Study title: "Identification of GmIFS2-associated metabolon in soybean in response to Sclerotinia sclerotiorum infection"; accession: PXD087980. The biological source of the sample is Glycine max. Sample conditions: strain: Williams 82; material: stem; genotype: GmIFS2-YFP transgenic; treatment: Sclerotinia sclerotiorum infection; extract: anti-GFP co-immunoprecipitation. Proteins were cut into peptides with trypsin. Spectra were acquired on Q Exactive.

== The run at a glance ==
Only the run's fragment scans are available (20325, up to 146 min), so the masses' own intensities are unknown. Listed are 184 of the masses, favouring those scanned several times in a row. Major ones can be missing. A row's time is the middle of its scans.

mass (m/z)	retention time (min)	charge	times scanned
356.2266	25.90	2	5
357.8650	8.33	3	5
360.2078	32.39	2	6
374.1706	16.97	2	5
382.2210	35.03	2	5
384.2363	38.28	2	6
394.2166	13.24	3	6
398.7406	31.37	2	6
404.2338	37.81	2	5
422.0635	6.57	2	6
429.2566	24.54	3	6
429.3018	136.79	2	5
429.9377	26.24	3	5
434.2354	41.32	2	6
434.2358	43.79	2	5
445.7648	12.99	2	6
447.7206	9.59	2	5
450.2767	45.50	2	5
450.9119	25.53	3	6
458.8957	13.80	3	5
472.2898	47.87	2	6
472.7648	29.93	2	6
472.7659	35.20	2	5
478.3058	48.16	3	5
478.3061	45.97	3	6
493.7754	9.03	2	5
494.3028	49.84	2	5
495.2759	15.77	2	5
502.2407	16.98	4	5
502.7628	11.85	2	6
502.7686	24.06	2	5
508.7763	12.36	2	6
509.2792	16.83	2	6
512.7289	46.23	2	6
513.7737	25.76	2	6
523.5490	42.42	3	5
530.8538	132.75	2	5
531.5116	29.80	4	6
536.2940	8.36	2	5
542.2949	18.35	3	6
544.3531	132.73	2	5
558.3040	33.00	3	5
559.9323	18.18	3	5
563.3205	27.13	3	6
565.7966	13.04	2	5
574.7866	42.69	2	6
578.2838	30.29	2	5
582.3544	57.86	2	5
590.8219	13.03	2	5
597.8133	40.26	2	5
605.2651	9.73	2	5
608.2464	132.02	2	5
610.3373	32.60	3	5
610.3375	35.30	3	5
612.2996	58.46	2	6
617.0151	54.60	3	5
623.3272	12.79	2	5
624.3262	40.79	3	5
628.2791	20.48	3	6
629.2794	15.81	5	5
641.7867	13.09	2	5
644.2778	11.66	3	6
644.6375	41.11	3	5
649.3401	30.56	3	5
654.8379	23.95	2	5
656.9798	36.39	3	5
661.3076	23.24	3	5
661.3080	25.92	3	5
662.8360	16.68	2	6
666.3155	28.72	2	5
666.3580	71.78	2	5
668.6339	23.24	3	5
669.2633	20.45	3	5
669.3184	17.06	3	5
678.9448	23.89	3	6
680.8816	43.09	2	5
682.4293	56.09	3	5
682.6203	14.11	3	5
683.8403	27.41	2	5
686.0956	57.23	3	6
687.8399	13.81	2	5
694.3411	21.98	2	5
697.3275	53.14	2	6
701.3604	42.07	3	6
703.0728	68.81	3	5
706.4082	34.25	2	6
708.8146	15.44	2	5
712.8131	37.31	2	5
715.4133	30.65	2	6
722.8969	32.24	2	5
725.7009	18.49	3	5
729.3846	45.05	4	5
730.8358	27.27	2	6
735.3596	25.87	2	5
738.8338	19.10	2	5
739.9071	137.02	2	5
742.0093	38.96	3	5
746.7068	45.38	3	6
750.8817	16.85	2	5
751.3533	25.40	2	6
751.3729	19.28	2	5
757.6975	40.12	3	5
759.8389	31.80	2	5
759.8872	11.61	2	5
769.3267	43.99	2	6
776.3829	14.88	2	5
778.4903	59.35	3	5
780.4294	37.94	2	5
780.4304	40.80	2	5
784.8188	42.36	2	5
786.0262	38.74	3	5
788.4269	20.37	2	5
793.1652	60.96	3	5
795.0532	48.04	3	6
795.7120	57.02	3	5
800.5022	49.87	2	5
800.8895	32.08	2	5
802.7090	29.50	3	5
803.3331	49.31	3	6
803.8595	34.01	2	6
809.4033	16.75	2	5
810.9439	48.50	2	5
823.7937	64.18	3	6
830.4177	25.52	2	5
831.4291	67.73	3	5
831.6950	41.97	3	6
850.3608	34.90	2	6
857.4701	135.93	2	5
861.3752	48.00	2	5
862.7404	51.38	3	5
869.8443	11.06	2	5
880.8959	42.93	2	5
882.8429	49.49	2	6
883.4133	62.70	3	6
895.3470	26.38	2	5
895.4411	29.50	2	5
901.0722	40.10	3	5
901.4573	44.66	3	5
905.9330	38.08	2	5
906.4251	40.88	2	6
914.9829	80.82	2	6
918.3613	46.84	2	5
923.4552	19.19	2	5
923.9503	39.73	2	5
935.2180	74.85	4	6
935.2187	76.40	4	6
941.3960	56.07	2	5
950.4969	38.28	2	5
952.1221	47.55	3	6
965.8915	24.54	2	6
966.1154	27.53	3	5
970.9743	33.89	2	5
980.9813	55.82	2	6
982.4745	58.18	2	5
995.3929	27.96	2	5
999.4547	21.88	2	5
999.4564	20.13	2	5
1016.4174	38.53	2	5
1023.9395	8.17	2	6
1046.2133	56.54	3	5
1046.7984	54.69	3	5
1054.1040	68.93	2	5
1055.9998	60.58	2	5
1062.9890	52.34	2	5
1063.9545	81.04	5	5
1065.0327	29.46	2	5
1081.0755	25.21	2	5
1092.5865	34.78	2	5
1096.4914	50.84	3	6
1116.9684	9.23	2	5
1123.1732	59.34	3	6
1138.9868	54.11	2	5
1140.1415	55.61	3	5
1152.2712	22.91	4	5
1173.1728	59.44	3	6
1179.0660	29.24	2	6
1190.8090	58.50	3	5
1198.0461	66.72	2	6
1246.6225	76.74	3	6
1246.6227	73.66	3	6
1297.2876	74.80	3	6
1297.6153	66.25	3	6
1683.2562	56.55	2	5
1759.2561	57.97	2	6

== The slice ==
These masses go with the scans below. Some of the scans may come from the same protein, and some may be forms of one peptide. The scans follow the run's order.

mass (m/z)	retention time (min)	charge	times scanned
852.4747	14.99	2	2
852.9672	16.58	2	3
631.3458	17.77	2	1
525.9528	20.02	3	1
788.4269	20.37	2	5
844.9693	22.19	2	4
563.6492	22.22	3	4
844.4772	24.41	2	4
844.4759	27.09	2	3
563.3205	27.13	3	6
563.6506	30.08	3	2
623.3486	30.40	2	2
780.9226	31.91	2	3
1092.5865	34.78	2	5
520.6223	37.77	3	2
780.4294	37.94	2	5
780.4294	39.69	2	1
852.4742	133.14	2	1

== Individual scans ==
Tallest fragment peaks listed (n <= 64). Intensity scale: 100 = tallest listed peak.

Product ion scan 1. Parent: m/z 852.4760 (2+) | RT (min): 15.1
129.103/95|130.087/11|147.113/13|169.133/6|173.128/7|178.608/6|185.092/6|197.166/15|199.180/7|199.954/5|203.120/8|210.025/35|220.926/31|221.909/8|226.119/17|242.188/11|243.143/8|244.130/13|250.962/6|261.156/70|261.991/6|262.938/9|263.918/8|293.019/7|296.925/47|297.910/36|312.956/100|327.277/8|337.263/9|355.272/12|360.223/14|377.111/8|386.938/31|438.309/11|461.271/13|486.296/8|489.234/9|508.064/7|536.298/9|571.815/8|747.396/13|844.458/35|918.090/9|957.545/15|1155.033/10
Ranked matches:
1. KLIM(ox)NDLLNATTVNK [99%]
Protein: 2-hydroxyisoflavanone synthase (IFS2, Q9SWR5)
Peaks accounted for:
* 147.113 = y1 +K
* 261.156 = y2 +N
* 360.223 = y3 +V
* 461.271 = y4 +T
* 747.396 = y7 +NAT
* 242.188 = b2 +KL
* 355.272 = b3 +I
* 844.458 = b7
* 957.545 = b8 +L
* 536.298 = b9²⁺ +N
* 571.815 = b10²⁺ +A
* 129.103 = y1-H2O
* 130.087 = y1-NH3
* 243.143 = y2-H2O
* 244.130 = y2-NH3
* 337.263 = b3-H2O
* 438.309 = b4-CH4SO
* 327.277 = a3
* 377.111 = int. M(ox)ND

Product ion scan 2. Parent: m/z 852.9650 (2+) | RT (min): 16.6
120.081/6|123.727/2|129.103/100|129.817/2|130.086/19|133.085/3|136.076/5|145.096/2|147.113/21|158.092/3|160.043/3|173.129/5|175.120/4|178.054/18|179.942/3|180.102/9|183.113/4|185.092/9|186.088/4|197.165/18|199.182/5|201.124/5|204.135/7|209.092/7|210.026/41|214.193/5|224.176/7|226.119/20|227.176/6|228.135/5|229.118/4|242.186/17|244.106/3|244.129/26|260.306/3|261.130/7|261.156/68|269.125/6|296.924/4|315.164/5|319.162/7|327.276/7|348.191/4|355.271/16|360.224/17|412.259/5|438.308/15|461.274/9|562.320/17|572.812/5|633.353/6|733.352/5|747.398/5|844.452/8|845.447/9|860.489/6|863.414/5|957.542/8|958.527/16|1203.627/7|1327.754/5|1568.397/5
Compared with scan 1, the neutral mass is about 0.98 Da heavier. The peaks in common include that scan's b2, b3, y1, y2, y3, y4 and y7. Shifted by that mass: scan 1's b7 to 845.447, b8 to 958.527.
Ranked matches:
1. KLIM(ox)N(deam)DLLNATTVNK [95%]
Protein: 2-hydroxyisoflavanone synthase (IFS2, Q9SWR5)
Peaks accounted for:
* 147.113 = y1 +K
* 261.156 = y2 +N
* 360.224 = y3 +V
* 461.274 = y4 +T
* 562.320 = y5 +T
* 633.353 = y6 +A
* 747.398 = y7 +N
* 860.489 = y8 +L
* 1203.627 = y11 +N(deam)DL
* 242.186 = b2 +KL
* 355.271 = b3 +I
* 845.447 = b7
* 958.527 = b8 +L
* 129.103 = y1-H2O
* 130.086 = y1-NH3
* 244.129 = y2-NH3
* 224.176 = b2-H2O
* 438.308 = b4-CH4SO
* 214.193 = a2
* 327.276 = a3
* 844.452 = precursor-NH3²⁺
* 158.092 = int. NA-CO
* 173.129 = int. TV-CO
* 183.113 = int. TV-H2O
* 186.088 = int. NA
* 199.182 = int. LI-CO
* 201.124 = int. TV
* 227.176 = int. LI
* 228.135 = int. LN
* 229.118 = int. DL
* 315.164 = int. TVN
* 412.259 = int. LLNA

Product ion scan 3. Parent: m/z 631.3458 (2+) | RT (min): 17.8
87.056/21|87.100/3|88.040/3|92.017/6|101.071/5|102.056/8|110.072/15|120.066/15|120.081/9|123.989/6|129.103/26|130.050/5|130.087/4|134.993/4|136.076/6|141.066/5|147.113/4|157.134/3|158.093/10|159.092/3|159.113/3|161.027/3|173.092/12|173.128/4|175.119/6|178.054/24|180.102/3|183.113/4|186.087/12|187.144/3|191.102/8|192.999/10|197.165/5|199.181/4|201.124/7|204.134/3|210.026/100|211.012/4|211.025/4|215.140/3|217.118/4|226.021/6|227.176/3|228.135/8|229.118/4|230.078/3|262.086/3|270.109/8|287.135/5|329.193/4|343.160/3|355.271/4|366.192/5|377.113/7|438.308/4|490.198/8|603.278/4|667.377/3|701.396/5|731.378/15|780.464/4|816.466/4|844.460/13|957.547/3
Relative to scan 1, this peptide measures about 442.26 Da lighter. Shared peaks include that scan's b3, b7 and b8.
Ranked matches:
1. KLIM(ox)NDLLNAT [99%]
Protein: 2-hydroxyisoflavanone synthase (IFS2, Q9SWR5)
Peaks accounted for:
* 120.066 = y1 +T
* 191.102 = y2 +A
* 355.271 = b3 +KLI
* 731.378 = b6 +M(ox)ND
* 366.192 = b6²⁺
* 844.460 = b7 +L
* 957.547 = b8 +L
* 102.056 = y1-H2O
* 173.092 = y2-H2O
* 287.135 = y3-H2O
* 438.308 = b4-CH4SO
* 667.377 = b6-CH4SO
* 780.464 = b7-CH4SO
* 816.466 = a7
* 87.056 = N immonium
* 88.040 = D immonium

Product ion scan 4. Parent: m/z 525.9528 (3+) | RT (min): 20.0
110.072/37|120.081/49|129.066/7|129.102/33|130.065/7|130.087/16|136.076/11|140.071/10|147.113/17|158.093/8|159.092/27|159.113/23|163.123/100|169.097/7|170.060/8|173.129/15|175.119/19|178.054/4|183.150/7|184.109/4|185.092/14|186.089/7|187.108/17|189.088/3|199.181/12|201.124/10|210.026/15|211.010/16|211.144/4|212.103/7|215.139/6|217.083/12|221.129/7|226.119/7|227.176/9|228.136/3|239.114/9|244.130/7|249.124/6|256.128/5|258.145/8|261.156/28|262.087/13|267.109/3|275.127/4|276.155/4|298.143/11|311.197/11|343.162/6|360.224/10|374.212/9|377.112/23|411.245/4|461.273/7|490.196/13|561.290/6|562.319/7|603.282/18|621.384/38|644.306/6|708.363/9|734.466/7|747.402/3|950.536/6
Relative to scan 1, this peptide measures about 128.10 Da lighter. Recurring here: that scan's y1, y2, y3, y4 and y7. Shifted by that mass: that scan's b3 to 227.176 (b2 here).
Ranked matches:
1. LIM(ox)NDLLNATTVNK [99%]
Protein: 2-hydroxyisoflavanone synthase (IFS2, Q9SWR5)
Peaks accounted for:
* 147.113 = y1 +K
* 261.156 = y2 +N
* 360.224 = y3 +V
* 461.273 = y4 +T
* 562.319 = y5 +T
* 747.402 = y7 +NA
* 227.176 = b2 +LI
* 374.212 = b3 +M(ox)
* 603.282 = b5 +ND
* 129.102 = y1-H2O
* 130.087 = y1-NH3
* 244.130 = y2-NH3
* 950.536 = b9-CH4SO
* 199.181 = a2

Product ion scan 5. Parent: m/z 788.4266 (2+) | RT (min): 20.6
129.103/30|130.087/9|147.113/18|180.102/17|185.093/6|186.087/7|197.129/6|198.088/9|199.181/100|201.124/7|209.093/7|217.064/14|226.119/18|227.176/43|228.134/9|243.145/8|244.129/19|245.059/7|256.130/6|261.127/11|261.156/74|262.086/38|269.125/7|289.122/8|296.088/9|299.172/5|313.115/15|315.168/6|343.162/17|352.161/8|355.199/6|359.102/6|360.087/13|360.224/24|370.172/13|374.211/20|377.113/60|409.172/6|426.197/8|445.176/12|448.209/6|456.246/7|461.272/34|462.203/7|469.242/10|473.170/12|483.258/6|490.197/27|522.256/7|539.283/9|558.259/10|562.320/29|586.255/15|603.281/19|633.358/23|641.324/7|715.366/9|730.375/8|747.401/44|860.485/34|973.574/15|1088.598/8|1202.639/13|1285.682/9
Same neutral mass as scan 4, in a different charge state. The peaks in common include scan 4's b3, b5, y1, y2, y3, y4, y5 and y7.
Ranked matches:
1. LIM(ox)NDLLNATTVNK [99%]
Protein: 2-hydroxyisoflavanone synthase (IFS2, Q9SWR5)
Peaks accounted for:
* 147.113 = y1 +K
* 261.156 = y2 +N
* 360.224 = y3 +V
* 461.272 = y4 +T
* 562.320 = y5 +T
* 633.358 = y6 +A
* 747.401 = y7 +N
* 860.485 = y8 +L
* 973.574 = y9 +L
* 1088.598 = y10 +D
* 1202.639 = y11 +N
* 227.176 = b2 +LI
* 374.211 = b3 +M(ox)
* 603.281 = b5 +ND
* 129.103 = y1-H2O
* 130.087 = y1-NH3
* 243.145 = y2-H2O
* 244.129 = y2-NH3
* 730.375 = y7-NH3
* 1285.682 = y12-CH4SO
* 539.283 = b5-CH4SO
* 586.255 = b5-NH3
* 199.181 = a2
* 186.087 = int. NA
* 201.124 = int. TV
* 228.134 = int. LN
* 261.127 = int. IM(ox)
* 262.086 = int. M(ox)N
* 299.172 = int. LNA
* 315.168 = int. TVN
* 343.162 = int. NDL
* 377.113 = int. M(ox)ND
* 456.246 = int. NDLL
* 490.197 = int. IM(ox)ND

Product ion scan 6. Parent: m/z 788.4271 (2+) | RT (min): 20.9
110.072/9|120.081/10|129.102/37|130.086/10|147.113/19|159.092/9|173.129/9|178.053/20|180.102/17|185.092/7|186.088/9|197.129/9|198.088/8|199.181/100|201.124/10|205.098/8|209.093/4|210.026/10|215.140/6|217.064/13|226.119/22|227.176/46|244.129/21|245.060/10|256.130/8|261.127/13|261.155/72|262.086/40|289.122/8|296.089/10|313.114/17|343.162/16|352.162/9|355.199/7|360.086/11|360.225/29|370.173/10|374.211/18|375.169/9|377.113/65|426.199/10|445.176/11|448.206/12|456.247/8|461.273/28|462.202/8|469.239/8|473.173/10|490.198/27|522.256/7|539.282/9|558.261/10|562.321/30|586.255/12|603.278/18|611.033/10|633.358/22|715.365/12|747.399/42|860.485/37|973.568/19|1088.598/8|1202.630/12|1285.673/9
Same precursor as scan 5 and at about the same time. The peaks in common include that scan's y4, y5, y6, y7, y8, y9, y10 and y11.
Ranked matches:
1. LIM(ox)NDLLNATTVNK [99%]
Protein: 2-hydroxyisoflavanone synthase (IFS2, Q9SWR5)
Peaks accounted for:
* 147.113 = y1 +K
* 261.155 = y2 +N
* 360.225 = y3 +V
* 461.273 = y4 +T
* 562.321 = y5 +T
* 633.358 = y6 +A
* 747.399 = y7 +N
* 860.485 = y8 +L
* 973.568 = y9 +L
* 1088.598 = y10 +D
* 1202.630 = y11 +N
* 227.176 = b2 +LI
* 374.211 = b3 +M(ox)
* 603.278 = b5 +ND
* 129.102 = y1-H2O
* 130.086 = y1-NH3
* 244.129 = y2-NH3
* 1285.673 = y12-CH4SO
* 539.282 = b5-CH4SO
* 586.255 = b5-NH3
* 199.181 = a2
* 173.129 = int. TV-CO
* 186.088 = int. NA
* 201.124 = int. TV
* 261.127 = int. IM(ox)
* 262.086 = int. M(ox)N
* 343.162 = int. NDL
* 375.169 = int. IM(ox)N
* 377.113 = int. M(ox)ND
* 456.247 = int. NDLL
* 490.198 = int. IM(ox)ND

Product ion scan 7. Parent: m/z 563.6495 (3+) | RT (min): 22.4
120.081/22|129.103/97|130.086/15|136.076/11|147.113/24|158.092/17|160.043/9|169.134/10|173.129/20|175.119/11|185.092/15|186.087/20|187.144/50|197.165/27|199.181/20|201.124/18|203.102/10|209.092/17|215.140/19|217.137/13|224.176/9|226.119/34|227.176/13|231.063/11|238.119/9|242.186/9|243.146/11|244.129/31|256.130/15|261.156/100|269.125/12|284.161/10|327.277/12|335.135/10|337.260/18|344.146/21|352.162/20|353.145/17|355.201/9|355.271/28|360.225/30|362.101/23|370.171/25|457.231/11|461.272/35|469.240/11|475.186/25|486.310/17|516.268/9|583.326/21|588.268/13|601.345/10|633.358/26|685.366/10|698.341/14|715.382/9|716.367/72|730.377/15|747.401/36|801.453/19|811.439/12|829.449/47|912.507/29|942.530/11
Compared with scan 2, the neutral mass is about 15.99 Da lighter. Recurring here: scan 2's b2, b3, y1, y2, y3, y4, y6 and y7. Moved by the same mass: that scan's b7 to 829.449, b8 to 942.530.
Ranked matches:
1. KLIMN(deam)DLLNATTVNK [98%]
Protein: 2-hydroxyisoflavanone synthase (IFS2, Q9SWR5)
Peaks accounted for:
* 147.113 = y1 +K
* 261.156 = y2 +N
* 360.225 = y3 +V
* 461.272 = y4 +T
* 633.358 = y6 +AT
* 747.401 = y7 +N
* 242.186 = b2 +KL
* 355.271 = b3 +I
* 486.310 = b4 +M
* 601.345 = b5 +N(deam)
* 716.367 = b6 +D
* 829.449 = b7 +L
* 942.530 = b8 +L
* 129.103 = y1-H2O
* 130.086 = y1-NH3
* 243.146 = y2-H2O
* 244.129 = y2-NH3
* 730.377 = y7-NH3
* 224.176 = b2-H2O
* 337.260 = b3-H2O
* 169.134 = b3-H2O²⁺
* 583.326 = b5-H2O
* 811.439 = b7-H2O
* 327.277 = a3
* 801.453 = a7
* 158.092 = int. NA-CO
* 173.129 = int. TV-CO
* 185.092 = int. TT-H2O
* 186.087 = int. NA
* 199.181 = int. LI-CO
* 201.124 = int. TV
* 203.102 = int. TT
* 227.176 = int. LI
* 231.063 = int. N(deam)D
* 344.146 = int. N(deam)DL
* 362.101 = int. MN(deam)D
* 457.231 = int. N(deam)DLL
* 475.186 = int. IMN(deam)D

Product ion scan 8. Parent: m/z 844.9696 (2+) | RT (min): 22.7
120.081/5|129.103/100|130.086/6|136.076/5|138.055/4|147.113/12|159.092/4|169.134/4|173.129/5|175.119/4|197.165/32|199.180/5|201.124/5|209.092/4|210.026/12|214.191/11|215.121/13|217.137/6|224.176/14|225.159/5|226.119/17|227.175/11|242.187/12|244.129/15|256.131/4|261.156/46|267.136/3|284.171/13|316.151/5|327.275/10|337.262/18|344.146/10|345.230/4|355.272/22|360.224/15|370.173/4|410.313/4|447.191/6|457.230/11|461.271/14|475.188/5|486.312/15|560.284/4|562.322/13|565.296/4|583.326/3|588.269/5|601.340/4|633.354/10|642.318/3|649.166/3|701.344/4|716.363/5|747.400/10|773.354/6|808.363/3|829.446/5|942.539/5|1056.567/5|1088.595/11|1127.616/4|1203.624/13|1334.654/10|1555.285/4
Same neutral mass as scan 7, at another charge and at about the same time. The peaks in common include scan 7's b7, b8, y1, y2, y3, y4, y6 and y7.
Ranked matches:
1. KLIMN(deam)DLLNATTVNK [99%]
Protein: 2-hydroxyisoflavanone synthase (IFS2, Q9SWR5)
Peaks accounted for:
* 147.113 = y1 +K
* 261.156 = y2 +N
* 360.224 = y3 +V
* 461.271 = y4 +T
* 562.322 = y5 +T
* 633.354 = y6 +A
* 747.400 = y7 +N
* 1088.595 = y10 +DLL
* 1203.624 = y11 +N(deam)
* 1334.654 = y12 +M
* 242.187 = b2 +KL
* 355.272 = b3 +I
* 486.312 = b4 +M
* 601.340 = b5 +N(deam)
* 716.363 = b6 +D
* 829.446 = b7 +L
* 942.539 = b8 +L
* 1056.567 = b9 +N
* 1127.616 = b10 +A
* 129.103 = y1-H2O
* 130.086 = y1-NH3
* 244.129 = y2-NH3
* 224.176 = b2-H2O
* 225.159 = b2-NH3
* 337.262 = b3-H2O
* 583.326 = b5-H2O
* 214.191 = a2
* 327.275 = a3
* 173.129 = int. TV-CO
* 199.180 = int. LI-CO
* 201.124 = int. TV
* 227.175 = int. LI
* 344.146 = int. N(deam)DL
* 457.230 = int. N(deam)DLL
* 475.188 = int. IMN(deam)D

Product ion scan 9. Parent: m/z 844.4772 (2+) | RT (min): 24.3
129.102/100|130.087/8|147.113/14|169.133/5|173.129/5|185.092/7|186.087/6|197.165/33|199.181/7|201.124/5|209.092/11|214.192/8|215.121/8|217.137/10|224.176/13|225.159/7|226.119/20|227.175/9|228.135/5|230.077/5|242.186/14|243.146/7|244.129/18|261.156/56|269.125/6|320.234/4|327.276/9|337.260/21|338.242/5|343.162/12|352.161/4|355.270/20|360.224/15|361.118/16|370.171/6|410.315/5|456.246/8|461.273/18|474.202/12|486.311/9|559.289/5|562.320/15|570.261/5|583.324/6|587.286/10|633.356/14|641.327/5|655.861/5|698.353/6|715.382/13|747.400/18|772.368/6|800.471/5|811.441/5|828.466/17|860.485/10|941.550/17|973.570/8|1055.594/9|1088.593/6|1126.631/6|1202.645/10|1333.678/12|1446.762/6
Compared with scan 8, this peptide measures about 0.98 Da lighter. Shared peaks include that scan's y1, y2, y3, y4, y5, y6, y7 and y10. Moved by the same mass: scan 8's b6 to 715.382, b7 to 828.466, b8 to 941.550, b9 to 1055.594, b10 to 1126.631.
Ranked matches:
1. KLIMNDLLNATTVNK [99%]
Protein: 2-hydroxyisoflavanone synthase (IFS2, Q9SWR5)
Peaks accounted for:
* 147.113 = y1 +K
* 261.156 = y2 +N
* 360.224 = y3 +V
* 461.273 = y4 +T
* 562.320 = y5 +T
* 633.356 = y6 +A
* 747.400 = y7 +N
* 860.485 = y8 +L
* 973.570 = y9 +L
* 1088.593 = y10 +D
* 1202.645 = y11 +N
* 1333.678 = y12 +M
* 1446.762 = y13 +I
* 242.186 = b2 +KL
* 355.270 = b3 +I
* 486.311 = b4 +M
* 715.382 = b6 +ND
* 828.466 = b7 +L
* 941.550 = b8 +L
* 1055.594 = b9 +N
* 1126.631 = b10 +A
* 129.102 = y1-H2O
* 130.087 = y1-NH3
* 243.146 = y2-H2O
* 244.129 = y2-NH3
* 224.176 = b2-H2O
* 225.159 = b2-NH3
* 337.260 = b3-H2O
* 338.242 = b3-NH3
* 583.324 = b5-NH3
* 698.353 = b6-NH3
* 811.441 = b7-NH3
* 655.861 = b12-H2O²⁺
* 214.192 = a2
* 327.276 = a3
* 800.471 = a7
* 173.129 = int. TV-CO
* 186.087 = int. NA
* 199.181 = int. LI-CO
* 201.124 = int. TV
* 227.175 = int. LI
* 228.135 = int. LN
* 230.077 = int. ND
* 343.162 = int. NDL
* 361.118 = int. MND
* 456.246 = int. NDLL
* 474.202 = int. IMND

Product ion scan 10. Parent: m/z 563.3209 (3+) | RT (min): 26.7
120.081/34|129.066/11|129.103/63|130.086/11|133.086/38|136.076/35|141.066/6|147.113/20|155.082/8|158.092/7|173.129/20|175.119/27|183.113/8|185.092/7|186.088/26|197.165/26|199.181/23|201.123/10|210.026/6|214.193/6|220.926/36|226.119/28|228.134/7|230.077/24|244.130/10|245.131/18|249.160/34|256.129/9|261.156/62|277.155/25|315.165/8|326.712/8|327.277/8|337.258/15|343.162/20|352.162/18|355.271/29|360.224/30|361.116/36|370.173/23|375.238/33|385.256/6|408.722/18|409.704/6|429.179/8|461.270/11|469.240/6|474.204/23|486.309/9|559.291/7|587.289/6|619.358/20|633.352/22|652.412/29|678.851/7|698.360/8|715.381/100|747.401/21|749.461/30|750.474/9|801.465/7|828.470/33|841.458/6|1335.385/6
The same neutral mass as scan 9, in a different charge state, but 2 min later. The peaks in common include that scan's b6, b7, y1, y2, y3, y4, y6 and y7.
Ranked matches:
1. KLIMNDLLNATTVNK [99%]
Protein: 2-hydroxyisoflavanone synthase (IFS2, Q9SWR5)
Peaks accounted for:
* 147.113 = y1 +K
* 261.156 = y2 +N
* 360.224 = y3 +V
* 461.270 = y4 +T
* 633.352 = y6 +AT
* 747.401 = y7 +N
* 355.271 = b3 +KLI
* 486.309 = b4 +M
* 715.381 = b6 +ND
* 828.470 = b7 +L
* 129.103 = y1-H2O
* 130.086 = y1-NH3
* 244.130 = y2-NH3
* 337.258 = b3-H2O
* 698.360 = b6-NH3
* 214.193 = a2
* 327.277 = a3
* 315.165 = int. TVN
* 343.162 = int. NDL
* 361.116 = int. MND
* 474.204 = int. IMND

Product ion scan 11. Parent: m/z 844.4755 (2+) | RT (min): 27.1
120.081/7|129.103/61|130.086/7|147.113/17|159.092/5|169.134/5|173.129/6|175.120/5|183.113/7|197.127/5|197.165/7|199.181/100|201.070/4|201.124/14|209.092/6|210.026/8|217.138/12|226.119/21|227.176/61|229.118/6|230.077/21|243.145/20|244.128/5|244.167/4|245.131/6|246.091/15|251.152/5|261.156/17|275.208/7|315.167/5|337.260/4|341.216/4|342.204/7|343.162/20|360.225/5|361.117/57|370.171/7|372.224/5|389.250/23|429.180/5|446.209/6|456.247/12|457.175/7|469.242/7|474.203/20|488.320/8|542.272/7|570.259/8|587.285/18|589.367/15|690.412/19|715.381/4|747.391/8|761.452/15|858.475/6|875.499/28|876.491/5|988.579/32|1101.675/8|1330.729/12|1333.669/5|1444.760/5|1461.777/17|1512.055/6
The same neutral mass and time as scan 10, whose b6, y2, y3 and y7 are here too. So this is probably the same peptide, though this scan can't settle it alone.
Ranked matches: no reliable match

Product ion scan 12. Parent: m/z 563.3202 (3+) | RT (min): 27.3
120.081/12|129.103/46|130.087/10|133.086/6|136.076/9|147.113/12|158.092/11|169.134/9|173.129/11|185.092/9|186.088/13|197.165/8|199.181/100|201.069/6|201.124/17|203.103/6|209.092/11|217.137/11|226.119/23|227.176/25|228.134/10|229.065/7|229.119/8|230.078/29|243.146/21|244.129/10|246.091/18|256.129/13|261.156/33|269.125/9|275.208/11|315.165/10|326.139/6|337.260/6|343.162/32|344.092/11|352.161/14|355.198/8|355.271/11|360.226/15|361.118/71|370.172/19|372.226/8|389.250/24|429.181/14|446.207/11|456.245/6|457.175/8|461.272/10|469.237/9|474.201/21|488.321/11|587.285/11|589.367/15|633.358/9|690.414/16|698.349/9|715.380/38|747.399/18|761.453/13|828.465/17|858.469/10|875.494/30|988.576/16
Same neutral mass as scan 9, in a different charge state, but 3 min later. The peaks in common include that scan's b6, b7, y1, y2, y3, y4, y6 and y7.
Ranked matches:
1. KLIMNDLLNATTVNK [99%]
Protein: 2-hydroxyisoflavanone synthase (IFS2, Q9SWR5)
Peaks accounted for:
* 147.113 = y1 +K
* 261.156 = y2 +N
* 360.226 = y3 +V
* 461.272 = y4 +T
* 633.358 = y6 +AT
* 747.399 = y7 +N
* 355.271 = b3 +KLI
* 715.380 = b6 +MND
* 828.465 = b7 +L
* 129.103 = y1-H2O
* 130.087 = y1-NH3
* 243.146 = y2-H2O
* 244.129 = y2-NH3
* 337.260 = b3-H2O
* 169.134 = b3-H2O²⁺
* 698.349 = b6-NH3

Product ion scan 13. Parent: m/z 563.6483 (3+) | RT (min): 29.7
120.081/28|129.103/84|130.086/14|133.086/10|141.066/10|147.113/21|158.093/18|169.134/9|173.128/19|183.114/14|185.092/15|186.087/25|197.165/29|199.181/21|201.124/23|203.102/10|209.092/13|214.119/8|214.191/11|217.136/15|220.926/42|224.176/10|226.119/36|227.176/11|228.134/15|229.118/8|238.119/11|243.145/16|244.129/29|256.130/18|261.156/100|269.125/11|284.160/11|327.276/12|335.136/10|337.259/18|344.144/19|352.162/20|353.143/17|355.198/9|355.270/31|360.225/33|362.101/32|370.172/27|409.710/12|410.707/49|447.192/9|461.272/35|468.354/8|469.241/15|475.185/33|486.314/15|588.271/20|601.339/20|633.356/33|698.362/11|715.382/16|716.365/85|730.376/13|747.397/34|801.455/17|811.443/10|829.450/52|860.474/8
The same neutral mass as scan 8, in a different charge state, but 7 min later. Shared peaks include that scan's b6, b7, y1, y2, y3, y4, y6 and y7.
Ranked matches:
1. KLIMN(deam)DLLNATTVNK [99%]
Protein: 2-hydroxyisoflavanone synthase (IFS2, Q9SWR5)
Peaks accounted for:
* 147.113 = y1 +K
* 261.156 = y2 +N
* 360.225 = y3 +V
* 461.272 = y4 +T
* 633.356 = y6 +AT
* 747.397 = y7 +N
* 355.270 = b3 +KLI
* 486.314 = b4 +M
* 601.339 = b5 +N(deam)
* 716.365 = b6 +D
* 829.450 = b7 +L
* 129.103 = y1-H2O
* 130.086 = y1-NH3
* 243.145 = y2-H2O
* 244.129 = y2-NH3
* 730.376 = y7-NH3
* 224.176 = b2-H2O
* 337.259 = b3-H2O
* 169.134 = b3-H2O²⁺
* 698.362 = b6-H2O
* 811.443 = b7-H2O
* 214.191 = a2
* 327.276 = a3
* 801.455 = a7
* 158.093 = int. NA-CO
* 173.128 = int. TV-CO
* 183.114 = int. TV-H2O
* 185.092 = int. TT-H2O
* 186.087 = int. NA
* 199.181 = int. LI-CO
* 201.124 = int. TV
* 203.102 = int. TT
* 214.119 = int. VN
* 227.176 = int. LI
* 228.134 = int. LN
* 229.118 = int. DL
* 344.144 = int. N(deam)DL
* 362.101 = int. MN(deam)D
* 475.185 = int. IMN(deam)D

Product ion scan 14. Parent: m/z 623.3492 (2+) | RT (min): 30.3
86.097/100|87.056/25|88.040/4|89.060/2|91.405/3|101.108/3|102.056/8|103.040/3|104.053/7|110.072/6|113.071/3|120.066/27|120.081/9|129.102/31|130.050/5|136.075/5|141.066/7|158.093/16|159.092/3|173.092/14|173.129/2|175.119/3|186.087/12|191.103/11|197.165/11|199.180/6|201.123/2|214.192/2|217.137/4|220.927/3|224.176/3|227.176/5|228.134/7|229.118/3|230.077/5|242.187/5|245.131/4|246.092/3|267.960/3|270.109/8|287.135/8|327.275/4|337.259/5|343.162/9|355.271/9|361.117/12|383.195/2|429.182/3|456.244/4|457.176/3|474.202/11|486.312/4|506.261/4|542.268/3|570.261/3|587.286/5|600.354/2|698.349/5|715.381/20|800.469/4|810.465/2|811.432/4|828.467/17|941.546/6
Compared with scan 3, the neutral mass is about 15.99 Da lighter. Shared peaks include that scan's b3, y1 and y2. Moved by the same mass: that scan's b6 to 715.381, b7 to 828.467, b8 to 941.546.
Ranked matches:
1. KLIMNDLLNAT [99%]
Protein: 2-hydroxyisoflavanone synthase (IFS2, Q9SWR5)
Peaks accounted for:
* 120.066 = y1 +T
* 191.103 = y2 +A
* 242.187 = b2 +KL
* 355.271 = b3 +I
* 486.312 = b4 +M
* 600.354 = b5 +N
* 715.381 = b6 +D
* 828.467 = b7 +L
* 941.546 = b8 +L
* 102.056 = y1-H2O
* 173.092 = y2-H2O
* 287.135 = y3-H2O
* 224.176 = b2-H2O
* 337.259 = b3-H2O
* 698.349 = b6-NH3
* 811.432 = b7-NH3
* 101.108 = a1
* 214.192 = a2
* 327.275 = a3
* 800.469 = a7
* 158.093 = int. NA-CO
* 186.087 = int. NA
* 199.180 = int. LI-CO
* 201.123 = int. DL-CO
* 217.137 = int. IM-CO
* 227.176 = int. LI
* 228.134 = int. LN
* 229.118 = int. DL
* 230.077 = int. ND
* 245.131 = int. IM
* 246.092 = int. MN
* 343.162 = int. NDL
* 361.117 = int. MND
* 456.244 = int. NDLL
* 474.202 = int. IMND
* 86.097 = L/I immonium
* 87.056 = N immonium
* 88.040 = D immonium
* 104.053 = M immonium

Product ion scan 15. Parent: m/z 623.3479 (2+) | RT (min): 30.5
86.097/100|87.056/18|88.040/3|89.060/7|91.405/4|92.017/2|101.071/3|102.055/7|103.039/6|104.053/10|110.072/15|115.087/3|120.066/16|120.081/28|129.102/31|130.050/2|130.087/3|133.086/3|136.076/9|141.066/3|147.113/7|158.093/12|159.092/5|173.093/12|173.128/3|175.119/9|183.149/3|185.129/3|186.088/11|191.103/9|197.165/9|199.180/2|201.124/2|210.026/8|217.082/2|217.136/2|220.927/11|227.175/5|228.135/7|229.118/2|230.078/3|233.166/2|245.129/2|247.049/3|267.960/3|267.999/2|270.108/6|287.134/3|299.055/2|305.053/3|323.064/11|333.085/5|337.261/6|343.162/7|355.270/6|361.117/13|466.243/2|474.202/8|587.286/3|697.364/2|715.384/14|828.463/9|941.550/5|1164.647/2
Same precursor as scan 14 and at about the same time. Shared peaks include that scan's b3, b6, b7, b8, y1 and y2.
Ranked matches:
1. KLIMNDLLNAT [99%]
Protein: 2-hydroxyisoflavanone synthase (IFS2, Q9SWR5)
Peaks accounted for:
* 120.066 = y1 +T
* 191.103 = y2 +A
* 355.270 = b3 +KLI
* 715.384 = b6 +MND
* 828.463 = b7 +L
* 941.550 = b8 +L
* 102.055 = y1-H2O
* 173.093 = y2-H2O
* 287.134 = y3-H2O
* 337.261 = b3-H2O
* 697.364 = b6-H2O
* 343.162 = int. NDL
* 361.117 = int. MND
* 474.202 = int. IMND
* 86.097 = L/I immonium
* 87.056 = N immonium
* 88.040 = D immonium
* 104.053 = M immonium

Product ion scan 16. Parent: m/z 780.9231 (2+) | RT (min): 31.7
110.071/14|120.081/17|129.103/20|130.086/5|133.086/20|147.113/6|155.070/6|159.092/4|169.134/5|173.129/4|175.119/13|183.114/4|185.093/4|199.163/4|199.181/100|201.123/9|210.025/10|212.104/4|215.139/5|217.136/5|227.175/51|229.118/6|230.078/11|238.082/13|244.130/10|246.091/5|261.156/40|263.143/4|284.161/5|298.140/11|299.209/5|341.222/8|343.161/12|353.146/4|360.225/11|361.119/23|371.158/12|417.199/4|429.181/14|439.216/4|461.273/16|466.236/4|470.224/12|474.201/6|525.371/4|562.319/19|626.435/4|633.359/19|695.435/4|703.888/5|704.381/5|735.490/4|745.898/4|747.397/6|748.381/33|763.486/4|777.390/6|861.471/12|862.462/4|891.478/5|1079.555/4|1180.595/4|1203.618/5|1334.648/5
Against scan 13, this peptide measures about 128.09 Da lighter. Shared peaks include scan 13's y1, y2, y3, y4 and y6. Moved by the same mass: that scan's b3 to 227.175 (b2 here).
Ranked matches:
1. LIMNDLLN(deam)ATTVNK [98%]
Protein: 2-hydroxyisoflavanone synthase (IFS2, Q9SWR5)
Peaks accounted for:
* 147.113 = y1 +K
* 261.156 = y2 +N
* 360.225 = y3 +V
* 461.273 = y4 +T
* 562.319 = y5 +T
* 633.359 = y6 +A
* 748.381 = y7 +N(deam)
* 861.471 = y8 +L
* 1203.618 = y11 +NDL
* 1334.648 = y12 +M
* 227.175 = b2 +LI
* 129.103 = y1-H2O
* 130.086 = y1-NH3
* 244.130 = y2-NH3
* 199.181 = a2
* 173.129 = int. TV-CO
* 183.114 = int. TV-H2O
* 201.123 = int. TV
* 229.118 = int. DL
* 230.078 = int. ND
* 246.091 = int. MN
* 343.161 = int. NDL
* 361.119 = int. MND
* 474.201 = int. IMND

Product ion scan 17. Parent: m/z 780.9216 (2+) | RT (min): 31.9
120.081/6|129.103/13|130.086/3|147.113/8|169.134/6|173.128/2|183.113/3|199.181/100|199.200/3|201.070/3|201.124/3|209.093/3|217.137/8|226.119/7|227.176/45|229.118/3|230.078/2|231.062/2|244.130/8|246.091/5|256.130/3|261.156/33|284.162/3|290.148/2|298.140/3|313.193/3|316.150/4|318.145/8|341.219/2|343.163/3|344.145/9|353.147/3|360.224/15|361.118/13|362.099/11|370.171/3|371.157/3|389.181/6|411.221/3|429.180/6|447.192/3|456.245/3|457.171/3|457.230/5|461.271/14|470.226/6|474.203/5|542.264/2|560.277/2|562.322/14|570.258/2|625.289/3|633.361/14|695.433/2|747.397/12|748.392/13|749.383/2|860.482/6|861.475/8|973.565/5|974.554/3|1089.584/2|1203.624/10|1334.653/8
The same precursor as scan 16 and at about the same time. The peaks in common include that scan's y3, y4, y5, y6, y7, y8, y11 and y12.
Ranked matches:
1. LIMNDLLN(deam)ATTVNK [90%]
2. LIMN(deam)DLLNATTVNK [5%]
These differ only in where the modification sits.
Protein: 2-hydroxyisoflavanone synthase (IFS2, Q9SWR5)
Peaks accounted for, taking the likeliest candidate:
* 147.113 = y1 +K
* 261.156 = y2 +N
* 360.224 = y3 +V
* 461.271 = y4 +T
* 562.322 = y5 +T
* 633.361 = y6 +A
* 748.392 = y7 +N(deam)
* 861.475 = y8 +L
* 974.554 = y9 +L
* 1089.584 = y10 +D
* 1203.624 = y11 +N
* 1334.653 = y12 +M
* 227.176 = b2 +LI
* 129.103 = y1-H2O
* 130.086 = y1-NH3
* 244.130 = y2-NH3
* 570.258 = b5-NH3
* 199.181 = a2
* 173.128 = int. TV-CO
* 183.113 = int. TV-H2O
* 201.124 = int. TV
* 229.118 = int. DL
* 230.078 = int. ND
* 246.091 = int. MN
* 343.163 = int. NDL
* 361.118 = int. MND
* 456.245 = int. NDLL
* 457.230 = int. DLLN(deam)
* 474.203 = int. IMND

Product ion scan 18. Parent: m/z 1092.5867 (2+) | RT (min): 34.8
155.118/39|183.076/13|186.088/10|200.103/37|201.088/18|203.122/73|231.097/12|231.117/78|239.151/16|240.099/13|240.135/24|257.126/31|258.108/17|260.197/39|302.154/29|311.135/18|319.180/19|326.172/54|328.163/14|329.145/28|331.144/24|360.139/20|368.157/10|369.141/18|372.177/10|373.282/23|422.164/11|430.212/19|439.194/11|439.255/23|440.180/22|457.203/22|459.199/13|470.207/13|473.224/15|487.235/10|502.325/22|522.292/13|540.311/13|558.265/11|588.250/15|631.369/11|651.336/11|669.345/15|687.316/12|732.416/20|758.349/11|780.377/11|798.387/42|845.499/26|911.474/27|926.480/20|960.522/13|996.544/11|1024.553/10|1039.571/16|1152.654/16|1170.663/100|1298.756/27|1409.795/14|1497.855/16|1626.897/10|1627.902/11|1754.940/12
Ranked matches:
1. VMAQGAEAQKPLDLTEELLK [99%]
Protein: 2-hydroxyisoflavanone synthase (IFS2, Q9SWR5)
Peaks accounted for:
* 260.197 = y2 +LK
* 373.282 = y3 +L
* 502.325 = y4 +E
* 631.369 = y5 +E
* 732.416 = y6 +T
* 845.499 = y7 +L
* 960.522 = y8 +D
* 1170.663 = y10 +PL
* 1298.756 = y11 +K
* 1497.855 = y13 +AQ
* 1626.897 = y14 +E
* 231.117 = b2 +VM
* 302.154 = b3 +A
* 430.212 = b4 +Q
* 487.235 = b5 +G
* 558.265 = b6 +A
* 687.316 = b7 +E
* 758.349 = b8 +A
* 1152.654 = y10-H2O
* 1409.795 = y12-NH3
* 470.207 = b5-NH3
* 203.122 = a2
* 183.076 = int. AE-H2O
* 186.088 = int. QG
* 200.103 = int. AQ
* 201.088 = int. AE
* 231.097 = int. TE
* 240.099 = int. GAE-H2O
* 257.126 = int. AQG
* 258.108 = int. GAE
* 311.135 = int. EAQ-H2O
* 326.172 = int. PLD
* 328.163 = int. AQGA
* 329.145 = int. EAQ
* 331.144 = int. MAQ
* 360.139 = int. TEE
* 372.177 = int. EEL
* 439.255 = int. PLDL
* 473.224 = int. LTEE
* 669.345 = int. PLDLTE
* 1627.902 = y14 iso1

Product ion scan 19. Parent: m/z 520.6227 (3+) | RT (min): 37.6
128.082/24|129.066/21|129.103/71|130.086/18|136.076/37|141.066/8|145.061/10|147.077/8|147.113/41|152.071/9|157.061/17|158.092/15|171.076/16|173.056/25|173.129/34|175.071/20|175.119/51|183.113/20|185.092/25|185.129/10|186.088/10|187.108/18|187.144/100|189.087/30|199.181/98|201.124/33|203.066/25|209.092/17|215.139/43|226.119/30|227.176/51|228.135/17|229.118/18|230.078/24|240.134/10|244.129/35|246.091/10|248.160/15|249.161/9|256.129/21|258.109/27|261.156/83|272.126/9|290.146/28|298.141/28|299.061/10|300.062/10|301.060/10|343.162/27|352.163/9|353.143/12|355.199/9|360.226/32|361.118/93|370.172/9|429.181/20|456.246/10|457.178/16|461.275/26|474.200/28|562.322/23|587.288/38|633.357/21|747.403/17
Relative to scan 17, this peptide measures about 0.98 Da lighter. The peaks in common include that scan's b2, y1, y2, y3, y4, y5 and y6. Shifted by that mass: that scan's y7 to 747.403.
Ranked matches:
1. LIMNDLLNATTVNK [99%]
Protein: 2-hydroxyisoflavanone synthase (IFS2, Q9SWR5)
Peaks accounted for:
* 147.113 = y1 +K
* 261.156 = y2 +N
* 360.226 = y3 +V
* 461.275 = y4 +T
* 562.322 = y5 +T
* 633.357 = y6 +A
* 747.403 = y7 +N
* 227.176 = b2 +LI
* 587.288 = b5 +MND
* 129.103 = y1-H2O
* 130.086 = y1-NH3
* 244.129 = y2-NH3
* 199.181 = a2
* 343.162 = int. NDL
* 361.118 = int. MND
* 456.246 = int. NDLL
* 474.200 = int. IMND

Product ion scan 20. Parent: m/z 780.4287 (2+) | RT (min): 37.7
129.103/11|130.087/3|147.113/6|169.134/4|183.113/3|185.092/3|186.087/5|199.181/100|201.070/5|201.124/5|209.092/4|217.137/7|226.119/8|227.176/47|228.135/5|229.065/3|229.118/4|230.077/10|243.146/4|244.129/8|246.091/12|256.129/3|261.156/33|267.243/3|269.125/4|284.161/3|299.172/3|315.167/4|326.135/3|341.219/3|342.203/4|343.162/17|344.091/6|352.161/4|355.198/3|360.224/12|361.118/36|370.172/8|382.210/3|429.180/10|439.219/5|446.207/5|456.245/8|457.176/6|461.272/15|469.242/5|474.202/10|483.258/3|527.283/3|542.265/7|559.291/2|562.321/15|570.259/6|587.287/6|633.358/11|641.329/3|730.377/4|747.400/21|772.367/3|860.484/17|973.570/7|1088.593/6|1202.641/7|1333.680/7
Same neutral mass as scan 19, in a different charge state and at about the same time. The peaks in common include scan 19's b5, y1, y2, y3, y4, y5, y6 and y7.
Ranked matches:
1. LIMNDLLNATTVNK [99%]
Protein: 2-hydroxyisoflavanone synthase (IFS2, Q9SWR5)
Peaks accounted for:
* 147.113 = y1 +K
* 261.156 = y2 +N
* 360.224 = y3 +V
* 461.272 = y4 +T
* 562.321 = y5 +T
* 633.358 = y6 +A
* 747.400 = y7 +N
* 860.484 = y8 +L
* 973.570 = y9 +L
* 1088.593 = y10 +D
* 1202.641 = y11 +N
* 1333.680 = y12 +M
* 227.176 = b2 +LI
* 587.287 = b5 +MND
* 129.103 = y1-H2O
* 130.087 = y1-NH3
* 243.146 = y2-H2O
* 244.129 = y2-NH3
* 730.377 = y7-NH3
* 570.259 = b5-NH3
* 199.181 = a2
* 559.291 = a5
* 183.113 = int. TV-H2O
* 186.087 = int. NA
* 201.124 = int. TV
* 228.135 = int. LN
* 229.118 = int. DL
* 230.077 = int. ND
* 246.091 = int. MN
* 299.172 = int. LNA
* 315.167 = int. TVN
* 341.219 = int. LLN
* 342.203 = int. DLL
* 343.162 = int. NDL
* 361.118 = int. MND
* 456.245 = int. NDLL
* 474.202 = int. IMND

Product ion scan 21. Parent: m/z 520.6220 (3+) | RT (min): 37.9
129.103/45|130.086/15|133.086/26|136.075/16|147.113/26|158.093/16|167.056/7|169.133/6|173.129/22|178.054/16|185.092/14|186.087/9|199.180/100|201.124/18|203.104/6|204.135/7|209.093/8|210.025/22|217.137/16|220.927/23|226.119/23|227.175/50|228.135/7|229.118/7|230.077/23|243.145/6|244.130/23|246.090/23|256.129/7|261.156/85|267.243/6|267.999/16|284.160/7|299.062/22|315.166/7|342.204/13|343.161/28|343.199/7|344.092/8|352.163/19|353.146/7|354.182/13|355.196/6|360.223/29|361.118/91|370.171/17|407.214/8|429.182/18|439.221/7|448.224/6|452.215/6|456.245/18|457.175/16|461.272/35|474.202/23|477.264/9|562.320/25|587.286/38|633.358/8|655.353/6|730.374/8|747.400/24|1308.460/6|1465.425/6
The same neutral mass as scan 20, in a different charge state and at about the same time. The peaks in common include scan 20's b5, y1, y2, y3, y4, y5, y6 and y7.
Ranked matches:
1. LIMNDLLNATTVNK [99%]
Protein: 2-hydroxyisoflavanone synthase (IFS2, Q9SWR5)
Peaks accounted for:
* 147.113 = y1 +K
* 261.156 = y2 +N
* 360.223 = y3 +V
* 461.272 = y4 +T
* 562.320 = y5 +T
* 633.358 = y6 +A
* 747.400 = y7 +N
* 227.175 = b2 +LI
* 587.286 = b5 +MND
* 129.103 = y1-H2O
* 130.086 = y1-NH3
* 243.145 = y2-H2O
* 244.130 = y2-NH3
* 343.199 = y3-NH3
* 730.374 = y7-NH3
* 199.180 = a2
* 315.166 = int. TVN
* 342.204 = int. DLL
* 343.161 = int. NDL
* 361.118 = int. MND
* 456.245 = int. NDLL
* 474.202 = int. IMND

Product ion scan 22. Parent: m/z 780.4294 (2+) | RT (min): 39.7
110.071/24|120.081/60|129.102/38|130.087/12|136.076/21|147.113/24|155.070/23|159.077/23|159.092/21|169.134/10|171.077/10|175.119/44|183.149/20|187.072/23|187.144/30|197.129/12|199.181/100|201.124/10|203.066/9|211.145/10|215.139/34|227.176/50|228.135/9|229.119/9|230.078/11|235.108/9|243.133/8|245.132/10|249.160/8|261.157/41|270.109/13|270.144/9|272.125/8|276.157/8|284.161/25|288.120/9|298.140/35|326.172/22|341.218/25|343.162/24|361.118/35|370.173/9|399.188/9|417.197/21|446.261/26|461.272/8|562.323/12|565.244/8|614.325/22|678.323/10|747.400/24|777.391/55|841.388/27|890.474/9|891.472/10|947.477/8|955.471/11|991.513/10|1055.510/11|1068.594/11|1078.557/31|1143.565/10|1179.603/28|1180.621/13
Same neutral mass as scan 21, at another charge, but 2 min later. Recurring here: that scan's b2, y1, y2, y4, y5 and y7.
Ranked matches:
1. LIMNDLLNATTVNK [90%]
Protein: 2-hydroxyisoflavanone synthase (IFS2, Q9SWR5)
Peaks accounted for:
* 147.113 = y1 +K
* 261.157 = y2 +N
* 461.272 = y4 +TV
* 562.323 = y5 +T
* 747.400 = y7 +NA
* 227.176 = b2 +LI
* 129.102 = y1-H2O
* 130.087 = y1-NH3
* 199.181 = a2
* 341.218 = int. LLN
* 343.162 = int. NDL
* 361.118 = int. MND

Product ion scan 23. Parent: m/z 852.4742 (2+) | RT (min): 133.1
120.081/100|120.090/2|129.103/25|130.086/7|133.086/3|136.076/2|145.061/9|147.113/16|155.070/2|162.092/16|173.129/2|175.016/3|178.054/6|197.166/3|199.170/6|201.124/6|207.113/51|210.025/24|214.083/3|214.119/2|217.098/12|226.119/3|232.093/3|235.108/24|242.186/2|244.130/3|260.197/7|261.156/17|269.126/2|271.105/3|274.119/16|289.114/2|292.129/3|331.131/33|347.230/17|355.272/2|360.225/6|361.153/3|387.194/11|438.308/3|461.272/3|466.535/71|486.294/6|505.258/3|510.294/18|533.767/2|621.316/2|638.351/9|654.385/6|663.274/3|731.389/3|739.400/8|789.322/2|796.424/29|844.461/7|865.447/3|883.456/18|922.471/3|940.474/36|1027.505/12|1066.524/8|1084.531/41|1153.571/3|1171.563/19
The same precursor as scan 1, but 118 min later. The peaks in common include scan 1's b2, b3, b7, y1, y2, y3 and y4.
Ranked matches:
1. KLIM(ox)NDLLNATTVNK [90%]
Protein: 2-hydroxyisoflavanone synthase (IFS2, Q9SWR5)
Peaks accounted for:
* 147.113 = y1 +K
* 261.156 = y2 +N
* 360.225 = y3 +V
* 461.272 = y4 +T
* 242.186 = b2 +KL
* 355.272 = b3 +I
* 844.461 = b7
* 129.103 = y1-H2O
* 130.086 = y1-NH3
* 244.130 = y2-NH3
* 438.308 = b4-CH4SO

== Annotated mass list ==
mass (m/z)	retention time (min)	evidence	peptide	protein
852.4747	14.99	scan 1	KLIM(ox)NDLLNATTVNK	IFS2
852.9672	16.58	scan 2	KLIM(ox)N(deam)DLLNATTVNK	IFS2
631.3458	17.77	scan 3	KLIM(ox)NDLLNAT	IFS2
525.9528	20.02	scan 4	LIM(ox)NDLLNATTVNK	IFS2
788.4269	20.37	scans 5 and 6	LIM(ox)NDLLNATTVNK	IFS2
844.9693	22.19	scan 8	KLIMN(deam)DLLNATTVNK	IFS2
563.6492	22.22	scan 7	KLIMN(deam)DLLNATTVNK	IFS2
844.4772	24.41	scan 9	KLIMNDLLNATTVNK	IFS2
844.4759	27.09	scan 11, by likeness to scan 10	KLIMNDLLNATTVNK	IFS2
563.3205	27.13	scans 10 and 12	KLIMNDLLNATTVNK	IFS2
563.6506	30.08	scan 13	KLIMN(deam)DLLNATTVNK	IFS2
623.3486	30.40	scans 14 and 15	KLIMNDLLNAT	IFS2
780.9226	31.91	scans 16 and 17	LIMNDLLN(deam)ATTVNK	IFS2
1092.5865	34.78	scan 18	VMAQGAEAQKPLDLTEELLK	IFS2
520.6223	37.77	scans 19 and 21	LIMNDLLNATTVNK	IFS2
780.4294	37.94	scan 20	LIMNDLLNATTVNK	IFS2
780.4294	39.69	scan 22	LIMNDLLNATTVNK	IFS2
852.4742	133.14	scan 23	KLIM(ox)NDLLNATTVNK	IFS2

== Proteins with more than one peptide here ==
- Scans 1, 2, 3, 4, 5, 6, 7, 8, 9, 10, 12, 13, 14, 15, 16, 17, 18, 19, 20, 21, 22 and 23: 4 peptides of 2-hydroxyisoflavanone synthase (IFS2, Q9SWR5). These scans cover residues 133-147 and 162-181 of its 521 residues.